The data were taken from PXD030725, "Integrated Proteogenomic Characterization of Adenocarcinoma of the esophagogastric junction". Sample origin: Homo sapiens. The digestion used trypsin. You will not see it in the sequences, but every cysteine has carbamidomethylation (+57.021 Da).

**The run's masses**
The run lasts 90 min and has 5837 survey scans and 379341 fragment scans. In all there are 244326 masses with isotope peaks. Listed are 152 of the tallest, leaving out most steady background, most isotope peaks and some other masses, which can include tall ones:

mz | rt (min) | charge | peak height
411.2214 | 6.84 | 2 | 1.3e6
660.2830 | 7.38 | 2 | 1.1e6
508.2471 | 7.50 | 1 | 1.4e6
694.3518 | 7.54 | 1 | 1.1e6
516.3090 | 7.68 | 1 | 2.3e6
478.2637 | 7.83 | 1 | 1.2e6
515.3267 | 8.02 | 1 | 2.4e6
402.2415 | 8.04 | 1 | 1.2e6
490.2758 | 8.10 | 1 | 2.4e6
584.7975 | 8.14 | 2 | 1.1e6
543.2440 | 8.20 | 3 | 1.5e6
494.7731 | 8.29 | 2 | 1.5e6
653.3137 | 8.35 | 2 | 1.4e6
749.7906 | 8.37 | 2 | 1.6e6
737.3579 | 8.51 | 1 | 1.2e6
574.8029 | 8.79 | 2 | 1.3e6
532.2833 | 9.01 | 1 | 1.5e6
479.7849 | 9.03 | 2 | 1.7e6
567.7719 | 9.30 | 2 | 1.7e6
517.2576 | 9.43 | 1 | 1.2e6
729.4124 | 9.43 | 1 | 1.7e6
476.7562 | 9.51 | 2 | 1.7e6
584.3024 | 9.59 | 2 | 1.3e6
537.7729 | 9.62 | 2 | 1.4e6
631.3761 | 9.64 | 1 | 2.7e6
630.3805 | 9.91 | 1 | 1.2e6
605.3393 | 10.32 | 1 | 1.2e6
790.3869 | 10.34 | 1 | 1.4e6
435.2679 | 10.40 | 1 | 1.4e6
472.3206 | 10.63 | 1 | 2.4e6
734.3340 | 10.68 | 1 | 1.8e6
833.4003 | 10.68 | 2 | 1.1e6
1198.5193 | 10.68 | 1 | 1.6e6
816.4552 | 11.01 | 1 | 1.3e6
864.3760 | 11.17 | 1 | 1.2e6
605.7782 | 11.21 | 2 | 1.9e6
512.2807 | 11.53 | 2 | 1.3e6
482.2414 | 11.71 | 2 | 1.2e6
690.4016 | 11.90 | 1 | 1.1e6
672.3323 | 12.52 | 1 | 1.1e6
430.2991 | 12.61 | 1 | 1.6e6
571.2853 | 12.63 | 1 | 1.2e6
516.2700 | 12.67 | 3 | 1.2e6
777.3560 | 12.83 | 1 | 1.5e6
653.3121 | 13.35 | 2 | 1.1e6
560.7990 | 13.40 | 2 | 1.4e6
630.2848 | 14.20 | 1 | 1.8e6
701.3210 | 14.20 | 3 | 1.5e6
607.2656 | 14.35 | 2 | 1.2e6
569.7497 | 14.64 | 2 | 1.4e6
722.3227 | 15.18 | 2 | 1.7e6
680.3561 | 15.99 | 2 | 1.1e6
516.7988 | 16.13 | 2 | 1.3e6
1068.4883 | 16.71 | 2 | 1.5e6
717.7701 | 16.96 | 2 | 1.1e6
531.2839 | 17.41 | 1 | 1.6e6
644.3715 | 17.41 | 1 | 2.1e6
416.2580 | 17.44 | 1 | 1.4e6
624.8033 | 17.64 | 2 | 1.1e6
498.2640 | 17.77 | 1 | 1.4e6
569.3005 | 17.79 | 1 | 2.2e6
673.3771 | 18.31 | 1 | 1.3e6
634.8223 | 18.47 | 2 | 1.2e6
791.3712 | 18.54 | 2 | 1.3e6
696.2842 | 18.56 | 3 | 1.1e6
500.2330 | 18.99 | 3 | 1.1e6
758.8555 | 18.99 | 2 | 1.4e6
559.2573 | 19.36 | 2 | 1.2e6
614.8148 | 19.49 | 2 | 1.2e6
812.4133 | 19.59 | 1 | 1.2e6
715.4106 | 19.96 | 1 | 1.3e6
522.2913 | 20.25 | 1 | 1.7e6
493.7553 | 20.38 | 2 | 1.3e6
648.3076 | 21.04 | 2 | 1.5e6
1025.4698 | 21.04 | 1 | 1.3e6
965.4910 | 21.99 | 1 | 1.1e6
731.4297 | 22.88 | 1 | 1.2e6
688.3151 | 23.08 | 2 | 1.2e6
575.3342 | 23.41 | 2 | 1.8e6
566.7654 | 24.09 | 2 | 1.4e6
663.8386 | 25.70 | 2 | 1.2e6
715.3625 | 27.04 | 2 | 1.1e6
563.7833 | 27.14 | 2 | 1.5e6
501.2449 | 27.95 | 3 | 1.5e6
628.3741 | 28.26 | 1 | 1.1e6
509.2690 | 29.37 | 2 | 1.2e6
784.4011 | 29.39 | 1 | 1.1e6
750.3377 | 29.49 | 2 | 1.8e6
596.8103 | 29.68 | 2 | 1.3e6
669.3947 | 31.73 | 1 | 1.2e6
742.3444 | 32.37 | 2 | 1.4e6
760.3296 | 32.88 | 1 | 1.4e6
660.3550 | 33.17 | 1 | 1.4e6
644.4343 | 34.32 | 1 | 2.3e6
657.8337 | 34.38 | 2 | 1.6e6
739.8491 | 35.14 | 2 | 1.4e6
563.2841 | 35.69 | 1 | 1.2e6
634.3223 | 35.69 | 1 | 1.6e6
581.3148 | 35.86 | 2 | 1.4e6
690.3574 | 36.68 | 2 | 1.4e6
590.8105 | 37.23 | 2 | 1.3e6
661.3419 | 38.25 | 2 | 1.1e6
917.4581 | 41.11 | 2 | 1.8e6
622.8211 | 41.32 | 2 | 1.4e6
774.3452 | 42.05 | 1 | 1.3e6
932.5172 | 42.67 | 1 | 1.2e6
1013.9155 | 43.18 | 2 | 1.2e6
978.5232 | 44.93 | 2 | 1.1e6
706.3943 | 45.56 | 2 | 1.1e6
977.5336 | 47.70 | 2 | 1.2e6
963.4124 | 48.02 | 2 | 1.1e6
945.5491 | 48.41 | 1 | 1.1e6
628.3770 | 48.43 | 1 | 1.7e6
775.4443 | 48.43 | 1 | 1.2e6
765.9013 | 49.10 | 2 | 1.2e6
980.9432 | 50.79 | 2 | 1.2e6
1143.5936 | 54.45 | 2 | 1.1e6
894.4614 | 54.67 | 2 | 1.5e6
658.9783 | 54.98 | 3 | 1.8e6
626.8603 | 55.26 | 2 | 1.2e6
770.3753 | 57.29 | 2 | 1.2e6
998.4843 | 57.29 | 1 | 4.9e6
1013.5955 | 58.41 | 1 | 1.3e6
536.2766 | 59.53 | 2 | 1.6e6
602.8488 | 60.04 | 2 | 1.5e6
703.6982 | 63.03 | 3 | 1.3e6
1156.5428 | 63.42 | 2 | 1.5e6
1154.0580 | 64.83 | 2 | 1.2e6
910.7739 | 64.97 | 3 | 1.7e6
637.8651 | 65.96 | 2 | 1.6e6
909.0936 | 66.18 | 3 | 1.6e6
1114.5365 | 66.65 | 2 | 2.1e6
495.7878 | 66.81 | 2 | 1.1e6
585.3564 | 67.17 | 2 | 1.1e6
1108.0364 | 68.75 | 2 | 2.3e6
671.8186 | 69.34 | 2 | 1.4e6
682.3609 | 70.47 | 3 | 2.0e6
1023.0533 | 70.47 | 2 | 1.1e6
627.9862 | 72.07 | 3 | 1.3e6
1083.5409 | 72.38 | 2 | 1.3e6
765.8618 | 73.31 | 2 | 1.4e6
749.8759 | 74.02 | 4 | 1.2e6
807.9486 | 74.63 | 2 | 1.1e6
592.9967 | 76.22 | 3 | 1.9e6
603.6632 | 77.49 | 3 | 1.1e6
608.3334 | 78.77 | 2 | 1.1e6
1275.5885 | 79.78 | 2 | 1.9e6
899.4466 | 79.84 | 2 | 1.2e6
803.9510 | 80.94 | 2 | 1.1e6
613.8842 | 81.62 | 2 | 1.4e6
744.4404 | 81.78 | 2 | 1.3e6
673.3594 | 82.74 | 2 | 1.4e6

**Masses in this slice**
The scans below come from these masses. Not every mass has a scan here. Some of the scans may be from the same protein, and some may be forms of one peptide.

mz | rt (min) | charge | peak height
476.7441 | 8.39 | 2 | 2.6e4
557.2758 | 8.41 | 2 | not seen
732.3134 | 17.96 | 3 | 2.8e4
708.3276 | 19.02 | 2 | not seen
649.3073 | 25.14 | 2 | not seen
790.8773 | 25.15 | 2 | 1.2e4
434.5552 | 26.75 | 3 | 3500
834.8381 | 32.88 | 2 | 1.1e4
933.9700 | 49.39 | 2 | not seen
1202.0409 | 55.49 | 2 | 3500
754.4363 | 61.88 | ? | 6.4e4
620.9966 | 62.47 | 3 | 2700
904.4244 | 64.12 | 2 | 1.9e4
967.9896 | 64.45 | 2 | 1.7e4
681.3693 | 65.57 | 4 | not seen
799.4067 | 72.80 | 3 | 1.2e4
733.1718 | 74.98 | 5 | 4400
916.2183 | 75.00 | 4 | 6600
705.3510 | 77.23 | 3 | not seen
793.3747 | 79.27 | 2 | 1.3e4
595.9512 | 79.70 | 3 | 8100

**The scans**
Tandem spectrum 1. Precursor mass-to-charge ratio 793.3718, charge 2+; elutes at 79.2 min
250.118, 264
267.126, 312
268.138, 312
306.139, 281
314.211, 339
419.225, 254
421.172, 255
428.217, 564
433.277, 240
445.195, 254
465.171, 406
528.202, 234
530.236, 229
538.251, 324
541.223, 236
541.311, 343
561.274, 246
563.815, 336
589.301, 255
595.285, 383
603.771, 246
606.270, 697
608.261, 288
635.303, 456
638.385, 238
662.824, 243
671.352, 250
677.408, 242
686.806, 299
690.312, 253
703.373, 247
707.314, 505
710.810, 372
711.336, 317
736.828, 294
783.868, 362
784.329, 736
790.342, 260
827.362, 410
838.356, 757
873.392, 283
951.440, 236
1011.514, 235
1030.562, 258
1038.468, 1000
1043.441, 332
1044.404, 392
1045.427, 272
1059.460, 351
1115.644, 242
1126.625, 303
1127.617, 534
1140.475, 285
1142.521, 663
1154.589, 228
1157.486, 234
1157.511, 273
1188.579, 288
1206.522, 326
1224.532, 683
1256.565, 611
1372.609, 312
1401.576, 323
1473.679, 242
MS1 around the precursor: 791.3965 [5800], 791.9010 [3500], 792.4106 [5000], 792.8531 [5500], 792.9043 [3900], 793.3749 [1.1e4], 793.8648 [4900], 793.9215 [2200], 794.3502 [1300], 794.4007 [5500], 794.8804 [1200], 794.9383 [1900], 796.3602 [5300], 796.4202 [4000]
Best hit: LTFGESLMTHAMTF - 0.99
Source protein: Bleomycin hydrolase (BLMH, Q13867)
Peak identities: 606.270 (y(5)); 707.314 (y(6)); 838.356 (y(7)); 951.440 (y(8)); 1038.468 (y(9)); 1224.532 (y(11)); 736.828 (y(13)++); 419.225 (b(4)); 635.303 (b(6)); 1188.579 (b(11)); 1206.522 (y(11)-H2O); 603.771 (y(11)-H2O++); 421.172 (internal-FGES)

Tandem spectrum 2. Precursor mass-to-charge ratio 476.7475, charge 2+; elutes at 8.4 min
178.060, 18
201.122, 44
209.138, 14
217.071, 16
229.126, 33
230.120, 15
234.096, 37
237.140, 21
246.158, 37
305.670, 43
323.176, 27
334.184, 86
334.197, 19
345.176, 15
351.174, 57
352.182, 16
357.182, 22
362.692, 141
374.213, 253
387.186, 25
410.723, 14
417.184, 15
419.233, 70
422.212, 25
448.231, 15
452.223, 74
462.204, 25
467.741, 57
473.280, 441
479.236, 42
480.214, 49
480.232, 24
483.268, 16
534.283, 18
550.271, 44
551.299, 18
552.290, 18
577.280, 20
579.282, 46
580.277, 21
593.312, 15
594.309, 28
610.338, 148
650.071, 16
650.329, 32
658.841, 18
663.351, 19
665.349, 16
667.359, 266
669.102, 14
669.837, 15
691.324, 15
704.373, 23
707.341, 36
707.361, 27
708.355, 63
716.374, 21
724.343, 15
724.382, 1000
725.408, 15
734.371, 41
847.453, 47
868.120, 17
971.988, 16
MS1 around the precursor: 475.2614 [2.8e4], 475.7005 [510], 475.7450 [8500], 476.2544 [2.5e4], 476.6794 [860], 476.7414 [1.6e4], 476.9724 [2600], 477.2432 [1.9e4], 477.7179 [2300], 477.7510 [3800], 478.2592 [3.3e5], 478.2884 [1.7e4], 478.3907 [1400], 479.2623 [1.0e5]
Best hit: DLGGHVQAR - 0.99
Source protein: Small COPII coat GTPase SAR1B (SAR1B, Q9Y6B6)
Peak identities: 246.158 (y(2)); 374.213 (y(3)); 473.280 (y(4)); 237.140 (y(4)++); 610.338 (y(5)); 305.670 (y(5)++); 667.359 (y(6)); 334.184 (y(6)++); 724.382 (y(7)); 362.692 (y(7)++); 419.233 (y(8)++); 480.214 (b(5)); 579.282 (b(6)); 707.341 (b(7)); 229.126 (y(2)-NH3); 357.182 (y(3)-NH3); 593.312 (y(5)-NH3); 650.329 (y(6)-NH3); 707.361 (y(7)-NH3); 410.723 (y(8)-NH3++); 462.204 (b(5)-H2O); 345.176 (b(7)-H2O++); 201.122 (a(2)); 452.223 (a(5)); 467.741 (precursor-H2O++); 351.174 (internal-GGHV); 422.212 (internal-GHVQ)

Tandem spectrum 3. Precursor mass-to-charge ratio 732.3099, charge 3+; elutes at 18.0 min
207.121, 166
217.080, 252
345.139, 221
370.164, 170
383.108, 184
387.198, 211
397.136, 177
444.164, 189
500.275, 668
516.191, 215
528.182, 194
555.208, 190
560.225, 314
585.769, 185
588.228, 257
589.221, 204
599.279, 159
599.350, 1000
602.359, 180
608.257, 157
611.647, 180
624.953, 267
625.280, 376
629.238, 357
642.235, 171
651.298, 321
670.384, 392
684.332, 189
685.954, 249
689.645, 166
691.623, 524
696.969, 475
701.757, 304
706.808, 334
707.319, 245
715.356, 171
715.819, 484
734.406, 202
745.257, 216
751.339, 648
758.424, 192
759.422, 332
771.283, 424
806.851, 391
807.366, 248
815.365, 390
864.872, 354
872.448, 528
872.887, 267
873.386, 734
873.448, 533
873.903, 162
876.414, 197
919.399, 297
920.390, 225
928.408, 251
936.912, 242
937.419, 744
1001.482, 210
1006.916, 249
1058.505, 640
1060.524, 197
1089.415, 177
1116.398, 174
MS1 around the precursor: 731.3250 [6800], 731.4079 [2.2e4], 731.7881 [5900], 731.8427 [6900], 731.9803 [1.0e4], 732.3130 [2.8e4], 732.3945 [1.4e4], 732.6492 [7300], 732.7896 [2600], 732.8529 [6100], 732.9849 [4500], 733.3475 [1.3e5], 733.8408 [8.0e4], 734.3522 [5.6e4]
Best hit: not identified

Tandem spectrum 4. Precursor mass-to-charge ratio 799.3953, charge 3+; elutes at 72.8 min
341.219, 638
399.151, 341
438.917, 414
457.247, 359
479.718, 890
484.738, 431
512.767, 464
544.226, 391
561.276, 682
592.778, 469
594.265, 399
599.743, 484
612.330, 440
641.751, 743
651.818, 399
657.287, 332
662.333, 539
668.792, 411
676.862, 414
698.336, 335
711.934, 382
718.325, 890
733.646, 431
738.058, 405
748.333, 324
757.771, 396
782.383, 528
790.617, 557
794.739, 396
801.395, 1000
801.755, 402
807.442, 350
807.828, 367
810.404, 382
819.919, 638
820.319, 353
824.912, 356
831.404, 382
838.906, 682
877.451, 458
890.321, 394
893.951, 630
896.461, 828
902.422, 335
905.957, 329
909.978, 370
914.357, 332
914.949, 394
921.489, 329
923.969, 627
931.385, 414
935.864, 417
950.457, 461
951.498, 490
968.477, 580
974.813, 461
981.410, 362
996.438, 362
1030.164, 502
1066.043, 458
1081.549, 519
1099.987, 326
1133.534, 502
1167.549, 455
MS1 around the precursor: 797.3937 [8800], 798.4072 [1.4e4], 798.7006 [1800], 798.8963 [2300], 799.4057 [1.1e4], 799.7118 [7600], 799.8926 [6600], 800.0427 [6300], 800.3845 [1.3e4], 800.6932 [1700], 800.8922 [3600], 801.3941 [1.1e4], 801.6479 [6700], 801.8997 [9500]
Best hit: HEMVIYEAASAIIHLPNCTAR - 0.90
Source protein: Coatomer subunit gamma-2 (COPG2, Q9UBF2)
Peak identities: 718.325 (y(6)); 831.404 (y(7)); 968.477 (y(8)); 484.738 (y(8)++); 1081.549 (y(9)); 676.862 (y(12)++); 893.951 (y(16)++); 902.422 (b(7)); 950.457 (y(8)-H2O); 592.778 (b(11)-H2O++)

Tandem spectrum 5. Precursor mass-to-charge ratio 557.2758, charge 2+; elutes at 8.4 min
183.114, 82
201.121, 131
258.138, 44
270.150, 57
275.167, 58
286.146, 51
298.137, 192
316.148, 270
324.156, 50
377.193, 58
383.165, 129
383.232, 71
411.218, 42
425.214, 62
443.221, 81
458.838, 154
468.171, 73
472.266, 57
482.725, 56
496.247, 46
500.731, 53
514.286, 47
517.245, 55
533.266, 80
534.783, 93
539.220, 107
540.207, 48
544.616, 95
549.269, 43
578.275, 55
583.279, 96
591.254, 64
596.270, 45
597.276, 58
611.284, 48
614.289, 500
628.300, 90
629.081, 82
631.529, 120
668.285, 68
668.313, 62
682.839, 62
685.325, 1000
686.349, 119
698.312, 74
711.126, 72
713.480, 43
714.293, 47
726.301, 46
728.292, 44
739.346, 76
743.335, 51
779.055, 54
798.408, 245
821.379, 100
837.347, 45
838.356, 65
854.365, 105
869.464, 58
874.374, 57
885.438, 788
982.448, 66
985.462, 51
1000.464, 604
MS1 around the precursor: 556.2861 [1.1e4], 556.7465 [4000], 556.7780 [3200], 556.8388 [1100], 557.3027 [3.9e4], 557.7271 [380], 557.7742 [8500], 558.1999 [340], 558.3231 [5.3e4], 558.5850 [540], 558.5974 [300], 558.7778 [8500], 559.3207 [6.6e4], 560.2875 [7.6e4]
Best hit: LDSLASDHQK - 0.99
Source protein: CAP-Gly domain-containing linker protein 2 (CLIP2, Q9UDT6)
Peak identities: 275.167 (y(2)); 614.289 (y(5)); 685.325 (y(6)); 798.408 (y(7)); 885.438 (y(8)); 443.221 (y(8)++); 1000.464 (y(9)); 500.731 (y(9)++); 316.148 (b(3)); 596.270 (y(5)-H2O); 982.448 (y(9)-H2O); 298.137 (b(3)-H2O); 411.218 (b(4)-H2O); 821.379 (b(8)-H2O); 201.121 (a(2))

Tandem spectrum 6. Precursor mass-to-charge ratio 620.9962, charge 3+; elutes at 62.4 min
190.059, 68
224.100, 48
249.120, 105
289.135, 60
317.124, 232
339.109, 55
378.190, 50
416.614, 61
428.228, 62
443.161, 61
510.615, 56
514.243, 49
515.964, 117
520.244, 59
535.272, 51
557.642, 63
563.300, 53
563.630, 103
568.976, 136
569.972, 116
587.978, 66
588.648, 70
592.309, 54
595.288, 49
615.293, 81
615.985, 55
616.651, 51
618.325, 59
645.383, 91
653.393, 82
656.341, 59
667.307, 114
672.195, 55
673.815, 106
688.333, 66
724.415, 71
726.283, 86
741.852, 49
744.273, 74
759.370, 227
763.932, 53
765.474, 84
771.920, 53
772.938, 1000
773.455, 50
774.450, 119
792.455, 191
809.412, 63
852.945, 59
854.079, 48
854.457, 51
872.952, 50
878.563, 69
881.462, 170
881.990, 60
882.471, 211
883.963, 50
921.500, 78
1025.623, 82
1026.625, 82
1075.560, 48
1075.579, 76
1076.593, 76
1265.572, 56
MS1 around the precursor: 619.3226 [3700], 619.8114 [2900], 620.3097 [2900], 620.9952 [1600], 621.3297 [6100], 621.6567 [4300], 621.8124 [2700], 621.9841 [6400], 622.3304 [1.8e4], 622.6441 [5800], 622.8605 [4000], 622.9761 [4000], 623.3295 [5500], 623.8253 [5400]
Best hit: VGCPGDHLFLLNHILR - 0.90
Source protein: Ectopic P granules protein 5 homolog (EPG5, Q9HCE0)
Peak identities: 765.474 (y(6)); 878.563 (y(7)); 1025.623 (y(8)); 724.415 (y(12)++); 772.938 (y(13)++); 852.945 (y(14)++); 881.462 (y(15)++); 587.978 (y(15)+++); 317.124 (b(3)); 763.932 (y(13)-H2O++); 872.952 (y(15)-NH3++); 289.135 (a(3)); 1026.625 (y(8) M+1)

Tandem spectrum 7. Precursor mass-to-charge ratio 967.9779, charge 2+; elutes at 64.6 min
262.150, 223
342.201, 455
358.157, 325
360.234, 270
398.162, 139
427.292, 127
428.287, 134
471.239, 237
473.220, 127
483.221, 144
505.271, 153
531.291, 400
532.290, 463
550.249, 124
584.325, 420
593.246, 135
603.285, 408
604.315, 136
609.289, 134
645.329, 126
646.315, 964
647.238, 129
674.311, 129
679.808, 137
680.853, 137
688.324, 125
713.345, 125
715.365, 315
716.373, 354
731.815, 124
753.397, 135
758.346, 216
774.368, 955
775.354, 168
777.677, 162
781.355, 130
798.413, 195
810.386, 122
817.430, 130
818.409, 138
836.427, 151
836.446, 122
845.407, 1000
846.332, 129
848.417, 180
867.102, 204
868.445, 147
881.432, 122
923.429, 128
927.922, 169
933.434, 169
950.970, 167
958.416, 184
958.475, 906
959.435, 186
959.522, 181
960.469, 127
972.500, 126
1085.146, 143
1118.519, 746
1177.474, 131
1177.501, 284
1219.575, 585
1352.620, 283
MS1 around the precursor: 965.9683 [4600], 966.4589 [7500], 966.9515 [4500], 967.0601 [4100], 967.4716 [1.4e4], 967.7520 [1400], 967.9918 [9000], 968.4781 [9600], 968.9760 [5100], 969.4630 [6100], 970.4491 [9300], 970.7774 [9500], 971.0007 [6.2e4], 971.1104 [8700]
Best hit: LIDLEMTCLAQDPTASR isolated at M+1 - 0.99
Source protein: Ectopic P granules protein 5 homolog (EPG5, Q9HCE0)
Peak identities: 262.150 (y(2)); 531.291 (y(5)); 646.315 (y(6)); 774.368 (y(7)); 845.407 (y(8)); 1118.519 (y(10)); 1219.575 (y(11)); 342.201 (b(3)); 584.325 (b(5)); 715.365 (b(6)); 471.239 (y(9)-NH3++); 731.815 (y(13)-NH3++); 358.157 (internal-DLE); 532.290 (y(5) M+1); 716.373 (b(6) M+1)

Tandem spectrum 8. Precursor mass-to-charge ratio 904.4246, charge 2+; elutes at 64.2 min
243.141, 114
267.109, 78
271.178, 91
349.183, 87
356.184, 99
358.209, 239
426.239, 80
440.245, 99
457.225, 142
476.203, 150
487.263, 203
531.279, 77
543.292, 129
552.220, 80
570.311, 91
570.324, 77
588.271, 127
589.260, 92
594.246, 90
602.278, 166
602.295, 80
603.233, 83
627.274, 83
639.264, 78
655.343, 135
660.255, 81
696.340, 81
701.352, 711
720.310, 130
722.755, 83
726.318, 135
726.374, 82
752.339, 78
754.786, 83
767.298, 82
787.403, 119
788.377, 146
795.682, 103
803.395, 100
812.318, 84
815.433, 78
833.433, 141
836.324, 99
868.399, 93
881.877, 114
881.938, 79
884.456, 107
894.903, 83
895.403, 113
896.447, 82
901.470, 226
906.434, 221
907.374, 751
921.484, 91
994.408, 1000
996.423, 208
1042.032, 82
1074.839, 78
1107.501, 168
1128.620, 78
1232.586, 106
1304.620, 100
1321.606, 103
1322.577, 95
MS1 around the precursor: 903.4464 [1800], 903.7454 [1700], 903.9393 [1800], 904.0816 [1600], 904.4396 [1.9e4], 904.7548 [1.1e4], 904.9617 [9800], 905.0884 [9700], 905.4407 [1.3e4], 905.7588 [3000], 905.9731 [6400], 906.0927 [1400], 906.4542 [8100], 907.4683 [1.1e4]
Best hit: MIIEDVLSPDTCVCR - 0.90
Source protein: G-patch domain and KOW motifs-containing protein (GPKOW, Q92917)
Peak identities: 594.246 (y(4)); 907.374 (y(7)); 994.408 (y(8)); 1107.501 (y(9)); 1321.606 (y(11)); 487.263 (b(4)); 602.278 (b(5)); 701.352 (b(6)); 901.470 (b(8)); 895.403 (precursor-H2O++)

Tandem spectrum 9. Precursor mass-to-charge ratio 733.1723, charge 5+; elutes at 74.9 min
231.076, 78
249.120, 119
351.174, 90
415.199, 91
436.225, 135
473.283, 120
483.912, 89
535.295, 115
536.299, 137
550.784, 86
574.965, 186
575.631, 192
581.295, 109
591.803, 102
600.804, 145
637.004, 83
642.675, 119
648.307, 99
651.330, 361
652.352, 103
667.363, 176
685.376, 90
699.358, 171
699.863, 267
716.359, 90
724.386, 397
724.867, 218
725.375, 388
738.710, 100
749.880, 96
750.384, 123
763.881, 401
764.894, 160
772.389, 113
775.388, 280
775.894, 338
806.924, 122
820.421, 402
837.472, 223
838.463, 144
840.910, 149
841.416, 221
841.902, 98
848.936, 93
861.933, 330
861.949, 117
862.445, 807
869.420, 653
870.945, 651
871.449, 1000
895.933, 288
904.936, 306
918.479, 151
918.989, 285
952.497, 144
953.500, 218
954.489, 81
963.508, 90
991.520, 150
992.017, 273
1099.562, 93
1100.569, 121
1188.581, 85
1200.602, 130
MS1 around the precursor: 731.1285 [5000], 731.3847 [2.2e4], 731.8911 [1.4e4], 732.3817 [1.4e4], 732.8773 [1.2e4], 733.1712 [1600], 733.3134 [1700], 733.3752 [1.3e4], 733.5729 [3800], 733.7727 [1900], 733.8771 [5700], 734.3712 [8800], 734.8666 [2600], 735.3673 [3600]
Against scan 2, this peptide measures about 2709.34 Da heavier. Recurring here: that scan's y(4), y(6) and y(7).
Best hit: LGQHVPTLHPTSEELTIAGMTFTTFDLGGHVQAR - 0.99
Source protein: Small COPII coat GTPase SAR1B (SAR1B, Q9Y6B6)
Peak identities: 473.283 (y(4)); 667.363 (y(6)); 724.386 (y(7)); 837.472 (y(8)); 952.497 (y(9)); 1099.562 (y(10)); 1200.602 (y(11)); 600.804 (y(11)++); 651.330 (y(12)++); 724.867 (y(13)++); 775.388 (y(14)++); 840.910 (y(15)++); 869.420 (y(16)++); 904.936 (y(17)++); 436.225 (b(4)); 535.295 (b(5)); 699.358 (b(13)++); 763.881 (b(14)++); 820.421 (b(15)++); 870.945 (b(16)++); 991.520 (b(19)++); 738.710 (b(21)+++); 591.803 (y(11)-H2O++); 895.933 (y(17)-H2O++); 1188.581 (y(22)-H2O++); 716.359 (b(7)-NH3); 861.949 (b(16)-H2O++); 862.445 (b(16)-NH3++); 918.479 (b(17)-H2O++); 918.989 (b(17)-NH3++); 954.489 (b(18)-NH3++); 351.174 (internal-GGHV); 699.863 (b(13)++ M+1); 775.894 (y(14)++ M+1); 841.416 (y(15)++ M+1); 871.449 (b(16)++ M+1); 992.017 (b(19)++ M+1); 1100.569 (y(10) M+1)

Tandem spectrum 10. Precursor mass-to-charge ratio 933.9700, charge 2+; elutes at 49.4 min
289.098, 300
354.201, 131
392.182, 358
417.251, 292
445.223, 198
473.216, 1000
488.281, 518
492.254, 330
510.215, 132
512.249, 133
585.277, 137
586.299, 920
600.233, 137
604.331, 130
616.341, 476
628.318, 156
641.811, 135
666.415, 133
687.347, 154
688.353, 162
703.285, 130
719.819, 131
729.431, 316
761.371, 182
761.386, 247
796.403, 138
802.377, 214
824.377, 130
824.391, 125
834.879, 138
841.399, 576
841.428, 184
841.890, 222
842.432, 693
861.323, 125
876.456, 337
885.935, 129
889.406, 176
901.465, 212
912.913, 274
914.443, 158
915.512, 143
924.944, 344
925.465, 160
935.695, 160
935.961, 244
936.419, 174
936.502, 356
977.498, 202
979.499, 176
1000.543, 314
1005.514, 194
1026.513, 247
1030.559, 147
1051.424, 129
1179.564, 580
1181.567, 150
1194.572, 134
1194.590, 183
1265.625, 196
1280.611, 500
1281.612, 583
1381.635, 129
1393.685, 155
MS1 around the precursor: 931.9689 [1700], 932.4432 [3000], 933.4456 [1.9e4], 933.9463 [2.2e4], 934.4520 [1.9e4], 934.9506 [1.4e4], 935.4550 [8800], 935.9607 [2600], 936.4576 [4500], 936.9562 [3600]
Best hit: ALCRITDGTM(+15.99)LQAIER isolated at M+3 - 0.50
Source protein: Coatomer subunit gamma-2 (COPG2, Q9UBF2), if the peptide is right
Peak identities: 417.251 (y(3)); 488.281 (y(4)); 616.341 (y(5)); 729.431 (y(6)); 876.456 (y(7)); 977.498 (y(8))

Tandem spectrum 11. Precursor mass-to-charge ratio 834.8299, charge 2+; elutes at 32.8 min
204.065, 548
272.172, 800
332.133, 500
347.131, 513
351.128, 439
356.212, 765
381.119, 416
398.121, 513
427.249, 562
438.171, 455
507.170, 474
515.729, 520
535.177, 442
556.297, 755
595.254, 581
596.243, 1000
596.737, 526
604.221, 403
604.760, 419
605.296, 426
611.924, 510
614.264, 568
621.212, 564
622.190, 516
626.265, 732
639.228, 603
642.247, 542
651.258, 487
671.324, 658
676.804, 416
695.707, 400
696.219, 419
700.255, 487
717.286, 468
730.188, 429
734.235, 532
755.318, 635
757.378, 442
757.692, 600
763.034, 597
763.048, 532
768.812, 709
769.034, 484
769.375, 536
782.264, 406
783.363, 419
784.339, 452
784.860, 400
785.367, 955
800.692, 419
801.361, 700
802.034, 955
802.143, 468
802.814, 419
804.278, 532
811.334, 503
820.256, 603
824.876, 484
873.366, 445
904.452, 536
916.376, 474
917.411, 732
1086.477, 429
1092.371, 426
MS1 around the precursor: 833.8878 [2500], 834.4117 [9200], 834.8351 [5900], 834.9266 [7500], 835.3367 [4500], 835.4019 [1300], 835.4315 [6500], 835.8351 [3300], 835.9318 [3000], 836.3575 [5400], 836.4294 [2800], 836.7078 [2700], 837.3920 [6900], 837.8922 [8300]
Best hit: LIEAEDNMNCQMSN - 0.99
Source protein: Small nuclear ribonucleoprotein Sm D3 (SNRPD3, P62318)
Peak identities: 351.128 (y(3)); 639.228 (y(5)); 356.212 (b(3)); 427.249 (b(4)); 556.297 (b(5)); 671.324 (b(6)); 785.367 (b(7)); 621.212 (y(5)-H2O); 622.190 (y(5)-NH3)

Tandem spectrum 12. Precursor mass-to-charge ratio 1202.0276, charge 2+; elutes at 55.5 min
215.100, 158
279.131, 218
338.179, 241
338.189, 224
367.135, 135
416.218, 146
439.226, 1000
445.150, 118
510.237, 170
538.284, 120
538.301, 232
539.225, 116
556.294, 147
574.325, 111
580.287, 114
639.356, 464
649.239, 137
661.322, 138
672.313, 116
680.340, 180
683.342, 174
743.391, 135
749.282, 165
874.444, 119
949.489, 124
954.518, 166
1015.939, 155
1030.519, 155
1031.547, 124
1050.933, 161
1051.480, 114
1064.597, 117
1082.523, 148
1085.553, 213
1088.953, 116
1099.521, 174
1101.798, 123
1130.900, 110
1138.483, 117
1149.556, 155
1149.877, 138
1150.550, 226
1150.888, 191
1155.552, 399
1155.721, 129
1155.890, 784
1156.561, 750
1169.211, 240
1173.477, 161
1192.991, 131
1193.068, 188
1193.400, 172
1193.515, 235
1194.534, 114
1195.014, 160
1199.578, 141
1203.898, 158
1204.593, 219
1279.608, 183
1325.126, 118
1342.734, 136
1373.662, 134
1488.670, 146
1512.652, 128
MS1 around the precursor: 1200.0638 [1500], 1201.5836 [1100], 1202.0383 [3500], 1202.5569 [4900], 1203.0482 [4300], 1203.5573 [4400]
Best hit: LIEAEDN(+0.98)MNCQMSNITVTYR - 0.20; else LIEAEDNMN(+0.98)CQMSNITVTYR - 0.15; else LIEAEDNMNCQMSN(+0.98)ITVTYR - 0.05; else LIEAEDNMNCQ(+0.98)MSNITVTYR - 0.05
Source protein: Small nuclear ribonucleoprotein Sm D3 (SNRPD3, P62318), if the peptide is right
Peak identities, assuming the first: 338.179 (y(2)); 439.226 (y(3)); 538.301 (y(4)); 639.356 (y(5)); 1088.953 (y(18)++); 556.294 (b(5)); 538.284 (b(5)-H2O); 1173.477 (b(10)-H2O); 1193.515 (precursor-NH3++)

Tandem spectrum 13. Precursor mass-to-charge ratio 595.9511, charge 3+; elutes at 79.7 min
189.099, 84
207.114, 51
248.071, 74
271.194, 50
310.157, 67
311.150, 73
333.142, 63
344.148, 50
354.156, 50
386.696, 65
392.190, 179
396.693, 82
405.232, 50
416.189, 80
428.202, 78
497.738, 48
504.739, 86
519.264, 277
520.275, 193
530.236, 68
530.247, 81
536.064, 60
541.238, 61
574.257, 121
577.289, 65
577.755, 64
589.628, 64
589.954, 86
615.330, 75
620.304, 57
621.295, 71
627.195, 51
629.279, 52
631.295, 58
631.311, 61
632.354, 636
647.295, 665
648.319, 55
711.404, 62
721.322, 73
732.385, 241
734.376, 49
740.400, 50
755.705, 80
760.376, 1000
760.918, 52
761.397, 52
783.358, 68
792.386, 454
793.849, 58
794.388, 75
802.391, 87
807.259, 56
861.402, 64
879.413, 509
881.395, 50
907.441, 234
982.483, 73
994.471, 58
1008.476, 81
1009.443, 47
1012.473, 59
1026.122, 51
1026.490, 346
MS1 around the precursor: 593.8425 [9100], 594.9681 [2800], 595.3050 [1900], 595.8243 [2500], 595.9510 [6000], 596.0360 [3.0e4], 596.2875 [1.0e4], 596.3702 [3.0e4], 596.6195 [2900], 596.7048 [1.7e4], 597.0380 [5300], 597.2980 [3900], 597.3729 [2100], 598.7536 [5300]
Best hit: SGRCWIFSCLNVMR - 0.90
Source protein: Bleomycin hydrolase (BLMH, Q13867)
Peak identities: 405.232 (y(3)); 519.264 (y(4)); 632.354 (y(5)); 792.386 (y(6)); 396.693 (y(6)++); 879.413 (y(7)); 1026.490 (y(8)); 907.441 (b(7)); 994.471 (b(8)); 497.738 (b(8)++); 577.755 (b(9)++); 615.330 (y(5)-NH3); 861.402 (y(7)-H2O); 1008.476 (y(8)-H2O); 1009.443 (y(8)-NH3); 504.739 (y(8)-H2O++); 589.954 (precursor-H2O+++)

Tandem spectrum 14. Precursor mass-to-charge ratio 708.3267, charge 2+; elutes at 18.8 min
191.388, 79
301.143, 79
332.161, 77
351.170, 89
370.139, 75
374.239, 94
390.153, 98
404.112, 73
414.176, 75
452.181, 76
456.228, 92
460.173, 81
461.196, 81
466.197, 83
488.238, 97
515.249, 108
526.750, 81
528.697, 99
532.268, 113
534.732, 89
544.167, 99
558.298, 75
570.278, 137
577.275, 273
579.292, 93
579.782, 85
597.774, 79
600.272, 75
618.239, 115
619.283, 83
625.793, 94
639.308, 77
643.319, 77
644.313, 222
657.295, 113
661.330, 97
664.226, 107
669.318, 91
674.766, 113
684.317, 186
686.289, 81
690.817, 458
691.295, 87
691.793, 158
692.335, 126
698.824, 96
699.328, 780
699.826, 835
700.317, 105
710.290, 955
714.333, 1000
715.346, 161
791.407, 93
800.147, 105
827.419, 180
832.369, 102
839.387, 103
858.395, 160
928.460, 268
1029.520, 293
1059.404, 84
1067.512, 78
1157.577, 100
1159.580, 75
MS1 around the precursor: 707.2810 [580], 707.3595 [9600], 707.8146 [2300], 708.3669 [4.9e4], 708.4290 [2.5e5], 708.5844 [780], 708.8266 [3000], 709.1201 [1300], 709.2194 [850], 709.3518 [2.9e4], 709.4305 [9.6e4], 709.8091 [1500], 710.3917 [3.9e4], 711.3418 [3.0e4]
Best hit: EEQTTLHLECR - 0.99
Source protein: Ectopic P granules protein 5 homolog (EPG5, Q9HCE0)
Peak identities: 577.275 (y(4)); 714.333 (y(5)); 827.419 (y(6)); 928.460 (y(7)); 1029.520 (y(8)); 1157.577 (y(9)); 579.292 (y(9)++); 839.387 (b(7)); 456.228 (y(7)-NH3++); 570.278 (y(9)-H2O++); 684.317 (b(6)-H2O); 699.328 (precursor-H2O++); 699.826 (precursor-NH3++)

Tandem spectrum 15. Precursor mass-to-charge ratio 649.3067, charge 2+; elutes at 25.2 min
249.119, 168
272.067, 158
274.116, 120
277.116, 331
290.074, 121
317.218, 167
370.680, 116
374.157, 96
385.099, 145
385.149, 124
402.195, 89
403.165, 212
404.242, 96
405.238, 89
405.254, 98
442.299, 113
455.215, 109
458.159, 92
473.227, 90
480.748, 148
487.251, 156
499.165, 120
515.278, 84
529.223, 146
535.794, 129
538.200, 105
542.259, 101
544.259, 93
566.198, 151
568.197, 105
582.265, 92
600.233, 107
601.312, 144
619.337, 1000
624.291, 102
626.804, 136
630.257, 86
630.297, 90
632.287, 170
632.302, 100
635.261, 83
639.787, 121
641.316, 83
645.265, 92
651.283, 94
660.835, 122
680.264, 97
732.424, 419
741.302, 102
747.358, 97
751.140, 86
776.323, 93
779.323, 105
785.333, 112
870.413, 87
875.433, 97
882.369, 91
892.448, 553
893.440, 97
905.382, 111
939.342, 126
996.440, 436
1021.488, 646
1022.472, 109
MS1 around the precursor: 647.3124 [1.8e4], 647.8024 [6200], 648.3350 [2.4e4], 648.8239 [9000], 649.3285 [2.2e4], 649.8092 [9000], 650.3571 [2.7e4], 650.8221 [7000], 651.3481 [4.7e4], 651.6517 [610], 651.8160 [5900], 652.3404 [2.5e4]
Best hit: FEECISQSAVK - 0.99
Source protein: Mitofusin-2 (MFN2, O95140) (or a close relative)
Peak identities: 317.218 (y(3)); 404.242 (y(4)); 619.337 (y(6)); 732.424 (y(7)); 892.448 (y(8)); 1021.488 (y(9)); 277.116 (b(2)); 566.198 (b(4)); 515.278 (y(5)-NH3); 875.433 (y(8)-NH3); 249.119 (a(2)); 385.149 (internal-ECI-H2O); 403.165 (internal-ECI)

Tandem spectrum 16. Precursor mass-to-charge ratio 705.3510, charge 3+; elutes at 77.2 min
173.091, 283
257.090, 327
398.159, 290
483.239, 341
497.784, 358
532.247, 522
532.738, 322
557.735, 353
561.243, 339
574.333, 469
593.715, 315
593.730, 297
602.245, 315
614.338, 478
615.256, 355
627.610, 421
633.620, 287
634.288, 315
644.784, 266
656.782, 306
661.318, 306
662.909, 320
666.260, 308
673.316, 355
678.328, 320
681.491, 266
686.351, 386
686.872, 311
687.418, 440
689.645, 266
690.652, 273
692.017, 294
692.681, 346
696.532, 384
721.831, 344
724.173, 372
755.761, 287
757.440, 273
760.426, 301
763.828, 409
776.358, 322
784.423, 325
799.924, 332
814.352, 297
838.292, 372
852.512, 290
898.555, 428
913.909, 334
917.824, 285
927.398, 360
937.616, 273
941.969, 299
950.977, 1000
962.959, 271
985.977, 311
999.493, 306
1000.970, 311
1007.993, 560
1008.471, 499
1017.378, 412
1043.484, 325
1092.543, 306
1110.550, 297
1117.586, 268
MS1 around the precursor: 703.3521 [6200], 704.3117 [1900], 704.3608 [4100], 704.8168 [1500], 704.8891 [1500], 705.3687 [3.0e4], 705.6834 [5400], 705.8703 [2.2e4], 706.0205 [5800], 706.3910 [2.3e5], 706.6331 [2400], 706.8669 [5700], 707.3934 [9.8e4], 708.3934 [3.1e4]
Best hit: VNEDTQFHDDILLWLQK - 0.90
Source protein: Ectopic P granules protein 5 homolog (EPG5, Q9HCE0)
Peak identities: 574.333 (y(4)); 687.418 (y(5)); 950.977 (y(15)++); 1007.993 (y(16)++); 941.969 (y(15)-H2O++); 999.493 (y(16)-NH3++)

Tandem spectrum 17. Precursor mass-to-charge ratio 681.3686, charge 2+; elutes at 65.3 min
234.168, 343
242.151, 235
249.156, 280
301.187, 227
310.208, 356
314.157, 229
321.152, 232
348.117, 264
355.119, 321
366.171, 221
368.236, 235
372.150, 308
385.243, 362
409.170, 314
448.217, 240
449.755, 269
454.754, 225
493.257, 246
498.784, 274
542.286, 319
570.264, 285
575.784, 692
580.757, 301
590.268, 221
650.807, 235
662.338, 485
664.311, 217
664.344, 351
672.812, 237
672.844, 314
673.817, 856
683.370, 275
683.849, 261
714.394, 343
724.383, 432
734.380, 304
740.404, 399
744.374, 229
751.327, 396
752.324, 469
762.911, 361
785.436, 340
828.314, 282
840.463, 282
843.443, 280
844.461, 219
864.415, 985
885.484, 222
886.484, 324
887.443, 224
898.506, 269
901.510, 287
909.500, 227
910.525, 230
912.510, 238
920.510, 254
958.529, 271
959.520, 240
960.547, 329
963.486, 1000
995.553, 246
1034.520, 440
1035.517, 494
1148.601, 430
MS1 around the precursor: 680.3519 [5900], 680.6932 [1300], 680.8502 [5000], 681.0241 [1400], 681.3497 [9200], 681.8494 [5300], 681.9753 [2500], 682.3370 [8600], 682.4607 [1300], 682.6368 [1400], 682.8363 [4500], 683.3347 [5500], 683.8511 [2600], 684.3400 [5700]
Best hit: ITLAVLEQEMSK - 0.90
Source protein: Ectopic P granules protein 5 homolog (EPG5, Q9HCE0)
Peak identities: 751.327 (y(6)); 864.415 (y(7)); 963.486 (y(8)); 1034.520 (y(9)); 310.208 (b(3)-H2O); 1035.517 (y(9) M+1)

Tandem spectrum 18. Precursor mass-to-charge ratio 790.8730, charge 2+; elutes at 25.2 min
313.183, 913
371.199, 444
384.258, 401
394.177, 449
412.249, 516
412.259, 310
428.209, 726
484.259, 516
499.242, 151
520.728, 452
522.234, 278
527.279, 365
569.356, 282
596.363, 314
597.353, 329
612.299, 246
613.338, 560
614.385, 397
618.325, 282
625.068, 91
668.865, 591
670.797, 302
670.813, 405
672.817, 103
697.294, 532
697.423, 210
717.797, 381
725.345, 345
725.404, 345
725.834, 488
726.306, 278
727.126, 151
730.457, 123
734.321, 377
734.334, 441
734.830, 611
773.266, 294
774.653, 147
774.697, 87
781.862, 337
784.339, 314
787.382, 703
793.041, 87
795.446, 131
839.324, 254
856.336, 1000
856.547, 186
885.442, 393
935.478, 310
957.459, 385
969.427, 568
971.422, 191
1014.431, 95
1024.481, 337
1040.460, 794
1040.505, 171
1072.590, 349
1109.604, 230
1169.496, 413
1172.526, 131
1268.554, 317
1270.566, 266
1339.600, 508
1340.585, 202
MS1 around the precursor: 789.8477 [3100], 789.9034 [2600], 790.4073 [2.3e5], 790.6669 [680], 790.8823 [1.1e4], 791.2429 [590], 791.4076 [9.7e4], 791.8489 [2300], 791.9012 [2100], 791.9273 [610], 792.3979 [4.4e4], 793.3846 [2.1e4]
Best hit: LQAVEALCSSQHTH - 0.99
Source protein: CAP-Gly domain-containing linker protein 2 (CLIP2, Q9UDT6)
Peak identities: 394.177 (y(3)); 522.234 (y(4)); 856.336 (y(7)); 969.427 (y(8)); 1040.460 (y(9)); 520.728 (y(9)++); 1169.496 (y(10)); 1268.554 (y(11)); 1339.600 (y(12)); 734.334 (y(13)++); 313.183 (b(3)); 412.259 (b(4)); 885.442 (b(8)); 839.324 (y(7)-NH3); 725.345 (y(13)-H2O++); 725.834 (y(13)-NH3++); 384.258 (a(4)); 781.862 (precursor-H2O++); 734.830 (y(13)++ M+1)

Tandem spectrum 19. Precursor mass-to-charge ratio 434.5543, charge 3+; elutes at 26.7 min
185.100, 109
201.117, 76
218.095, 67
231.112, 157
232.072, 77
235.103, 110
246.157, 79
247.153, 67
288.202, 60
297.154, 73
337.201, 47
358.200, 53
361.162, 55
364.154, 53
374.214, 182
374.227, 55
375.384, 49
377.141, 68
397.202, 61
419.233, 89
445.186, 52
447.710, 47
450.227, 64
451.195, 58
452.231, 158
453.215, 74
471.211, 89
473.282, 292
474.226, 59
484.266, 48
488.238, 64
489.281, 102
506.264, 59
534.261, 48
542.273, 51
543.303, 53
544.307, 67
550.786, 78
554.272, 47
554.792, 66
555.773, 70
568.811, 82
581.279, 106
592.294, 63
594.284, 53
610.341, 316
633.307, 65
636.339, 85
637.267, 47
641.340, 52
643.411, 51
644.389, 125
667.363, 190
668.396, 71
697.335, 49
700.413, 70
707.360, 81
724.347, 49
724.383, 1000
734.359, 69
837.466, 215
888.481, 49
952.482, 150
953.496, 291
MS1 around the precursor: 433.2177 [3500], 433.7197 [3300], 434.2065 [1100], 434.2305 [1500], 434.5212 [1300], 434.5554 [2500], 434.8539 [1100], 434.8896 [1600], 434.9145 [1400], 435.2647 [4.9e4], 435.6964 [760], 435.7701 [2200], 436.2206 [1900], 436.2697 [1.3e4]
Compared with scan 2, the neutral mass is about 349.16 Da heavier. Recurring here: scan 2's y(2), y(3), y(4), y(5), y(6), y(7) and y(8)++.
Best hit: TTFDLGGHVQAR - 0.99
Source protein: Small COPII coat GTPase SAR1B (SAR1B, Q9Y6B6)
Peak identities: 246.157 (y(2)); 374.214 (y(3)); 473.282 (y(4)); 610.341 (y(5)); 667.363 (y(6)); 724.383 (y(7)); 837.466 (y(8)); 419.233 (y(8)++); 707.360 (y(7)-NH3); 592.294 (y(11)-NH3++)

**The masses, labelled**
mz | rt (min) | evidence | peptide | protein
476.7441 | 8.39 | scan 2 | DLGGHVQAR | SAR1B
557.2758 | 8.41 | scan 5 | LDSLASDHQK | CLIP2
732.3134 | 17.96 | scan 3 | unknown | -
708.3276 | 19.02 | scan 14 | EEQTTLHLECR | EPG5
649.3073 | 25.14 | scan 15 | FEECISQSAVK | MFN2 (or a close relative)
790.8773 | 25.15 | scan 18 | LQAVEALCSSQHTH | CLIP2
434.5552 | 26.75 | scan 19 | TTFDLGGHVQAR | SAR1B
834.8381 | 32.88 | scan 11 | LIEAEDNMNCQMSN | SNRPD3
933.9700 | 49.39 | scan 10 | ALCRITDGTM(+15.99)LQAIER isolated at M+3 (uncertain) | COPG2, if the peptide is right
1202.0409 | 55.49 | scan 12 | LIEAEDN(+0.98)MNCQMSNITVTYR (only a guess) | SNRPD3, if the peptide is right
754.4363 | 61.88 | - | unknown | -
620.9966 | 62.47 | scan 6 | VGCPGDHLFLLNHILR | EPG5
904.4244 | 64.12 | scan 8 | MIIEDVLSPDTCVCR | GPKOW
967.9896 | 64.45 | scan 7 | LIDLEMTCLAQDPTASR isolated at M+1 | EPG5
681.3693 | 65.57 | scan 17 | ITLAVLEQEMSK | EPG5
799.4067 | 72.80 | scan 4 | HEMVIYEAASAIIHLPNCTAR | COPG2
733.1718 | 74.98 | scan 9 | LGQHVPTLHPTSEELTIAGMTFTTFDLGGHVQAR | SAR1B
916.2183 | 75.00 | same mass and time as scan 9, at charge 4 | LGQHVPTLHPTSEELTIAGMTFTTFDLGGHVQAR | SAR1B
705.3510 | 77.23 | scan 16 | VNEDTQFHDDILLWLQK | EPG5
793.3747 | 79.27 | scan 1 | LTFGESLMTHAMTF | BLMH
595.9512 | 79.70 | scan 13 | SGRCWIFSCLNVMR | BLMH

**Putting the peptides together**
- Scans 1 and 13: 2 peptides of Bleomycin hydrolase (BLMH, Q13867). These scans cover residues 70-83 and 363-376 of its 455 residues.
- Scans 2, 9 and 19: 3 peptides of Small COPII coat GTPase SAR1B (SAR1B, Q9Y6B6). These scans cover residues 50-83 of its 198 residues.
- Scans 5 and 18: 2 peptides of CAP-Gly domain-containing linker protein 2 (CLIP2, Q9UDT6). These scans cover residues 617-626 and 794-807 of its 1046 residues.
- Scans 6, 7, 14, 16 and 17: 5 peptides of Ectopic P granules protein 5 homolog (EPG5, Q9HCE0). These scans cover residues 446-462, 470-485, 1577-1587, 1938-1954 and 2233-2244 of its 2579 residues.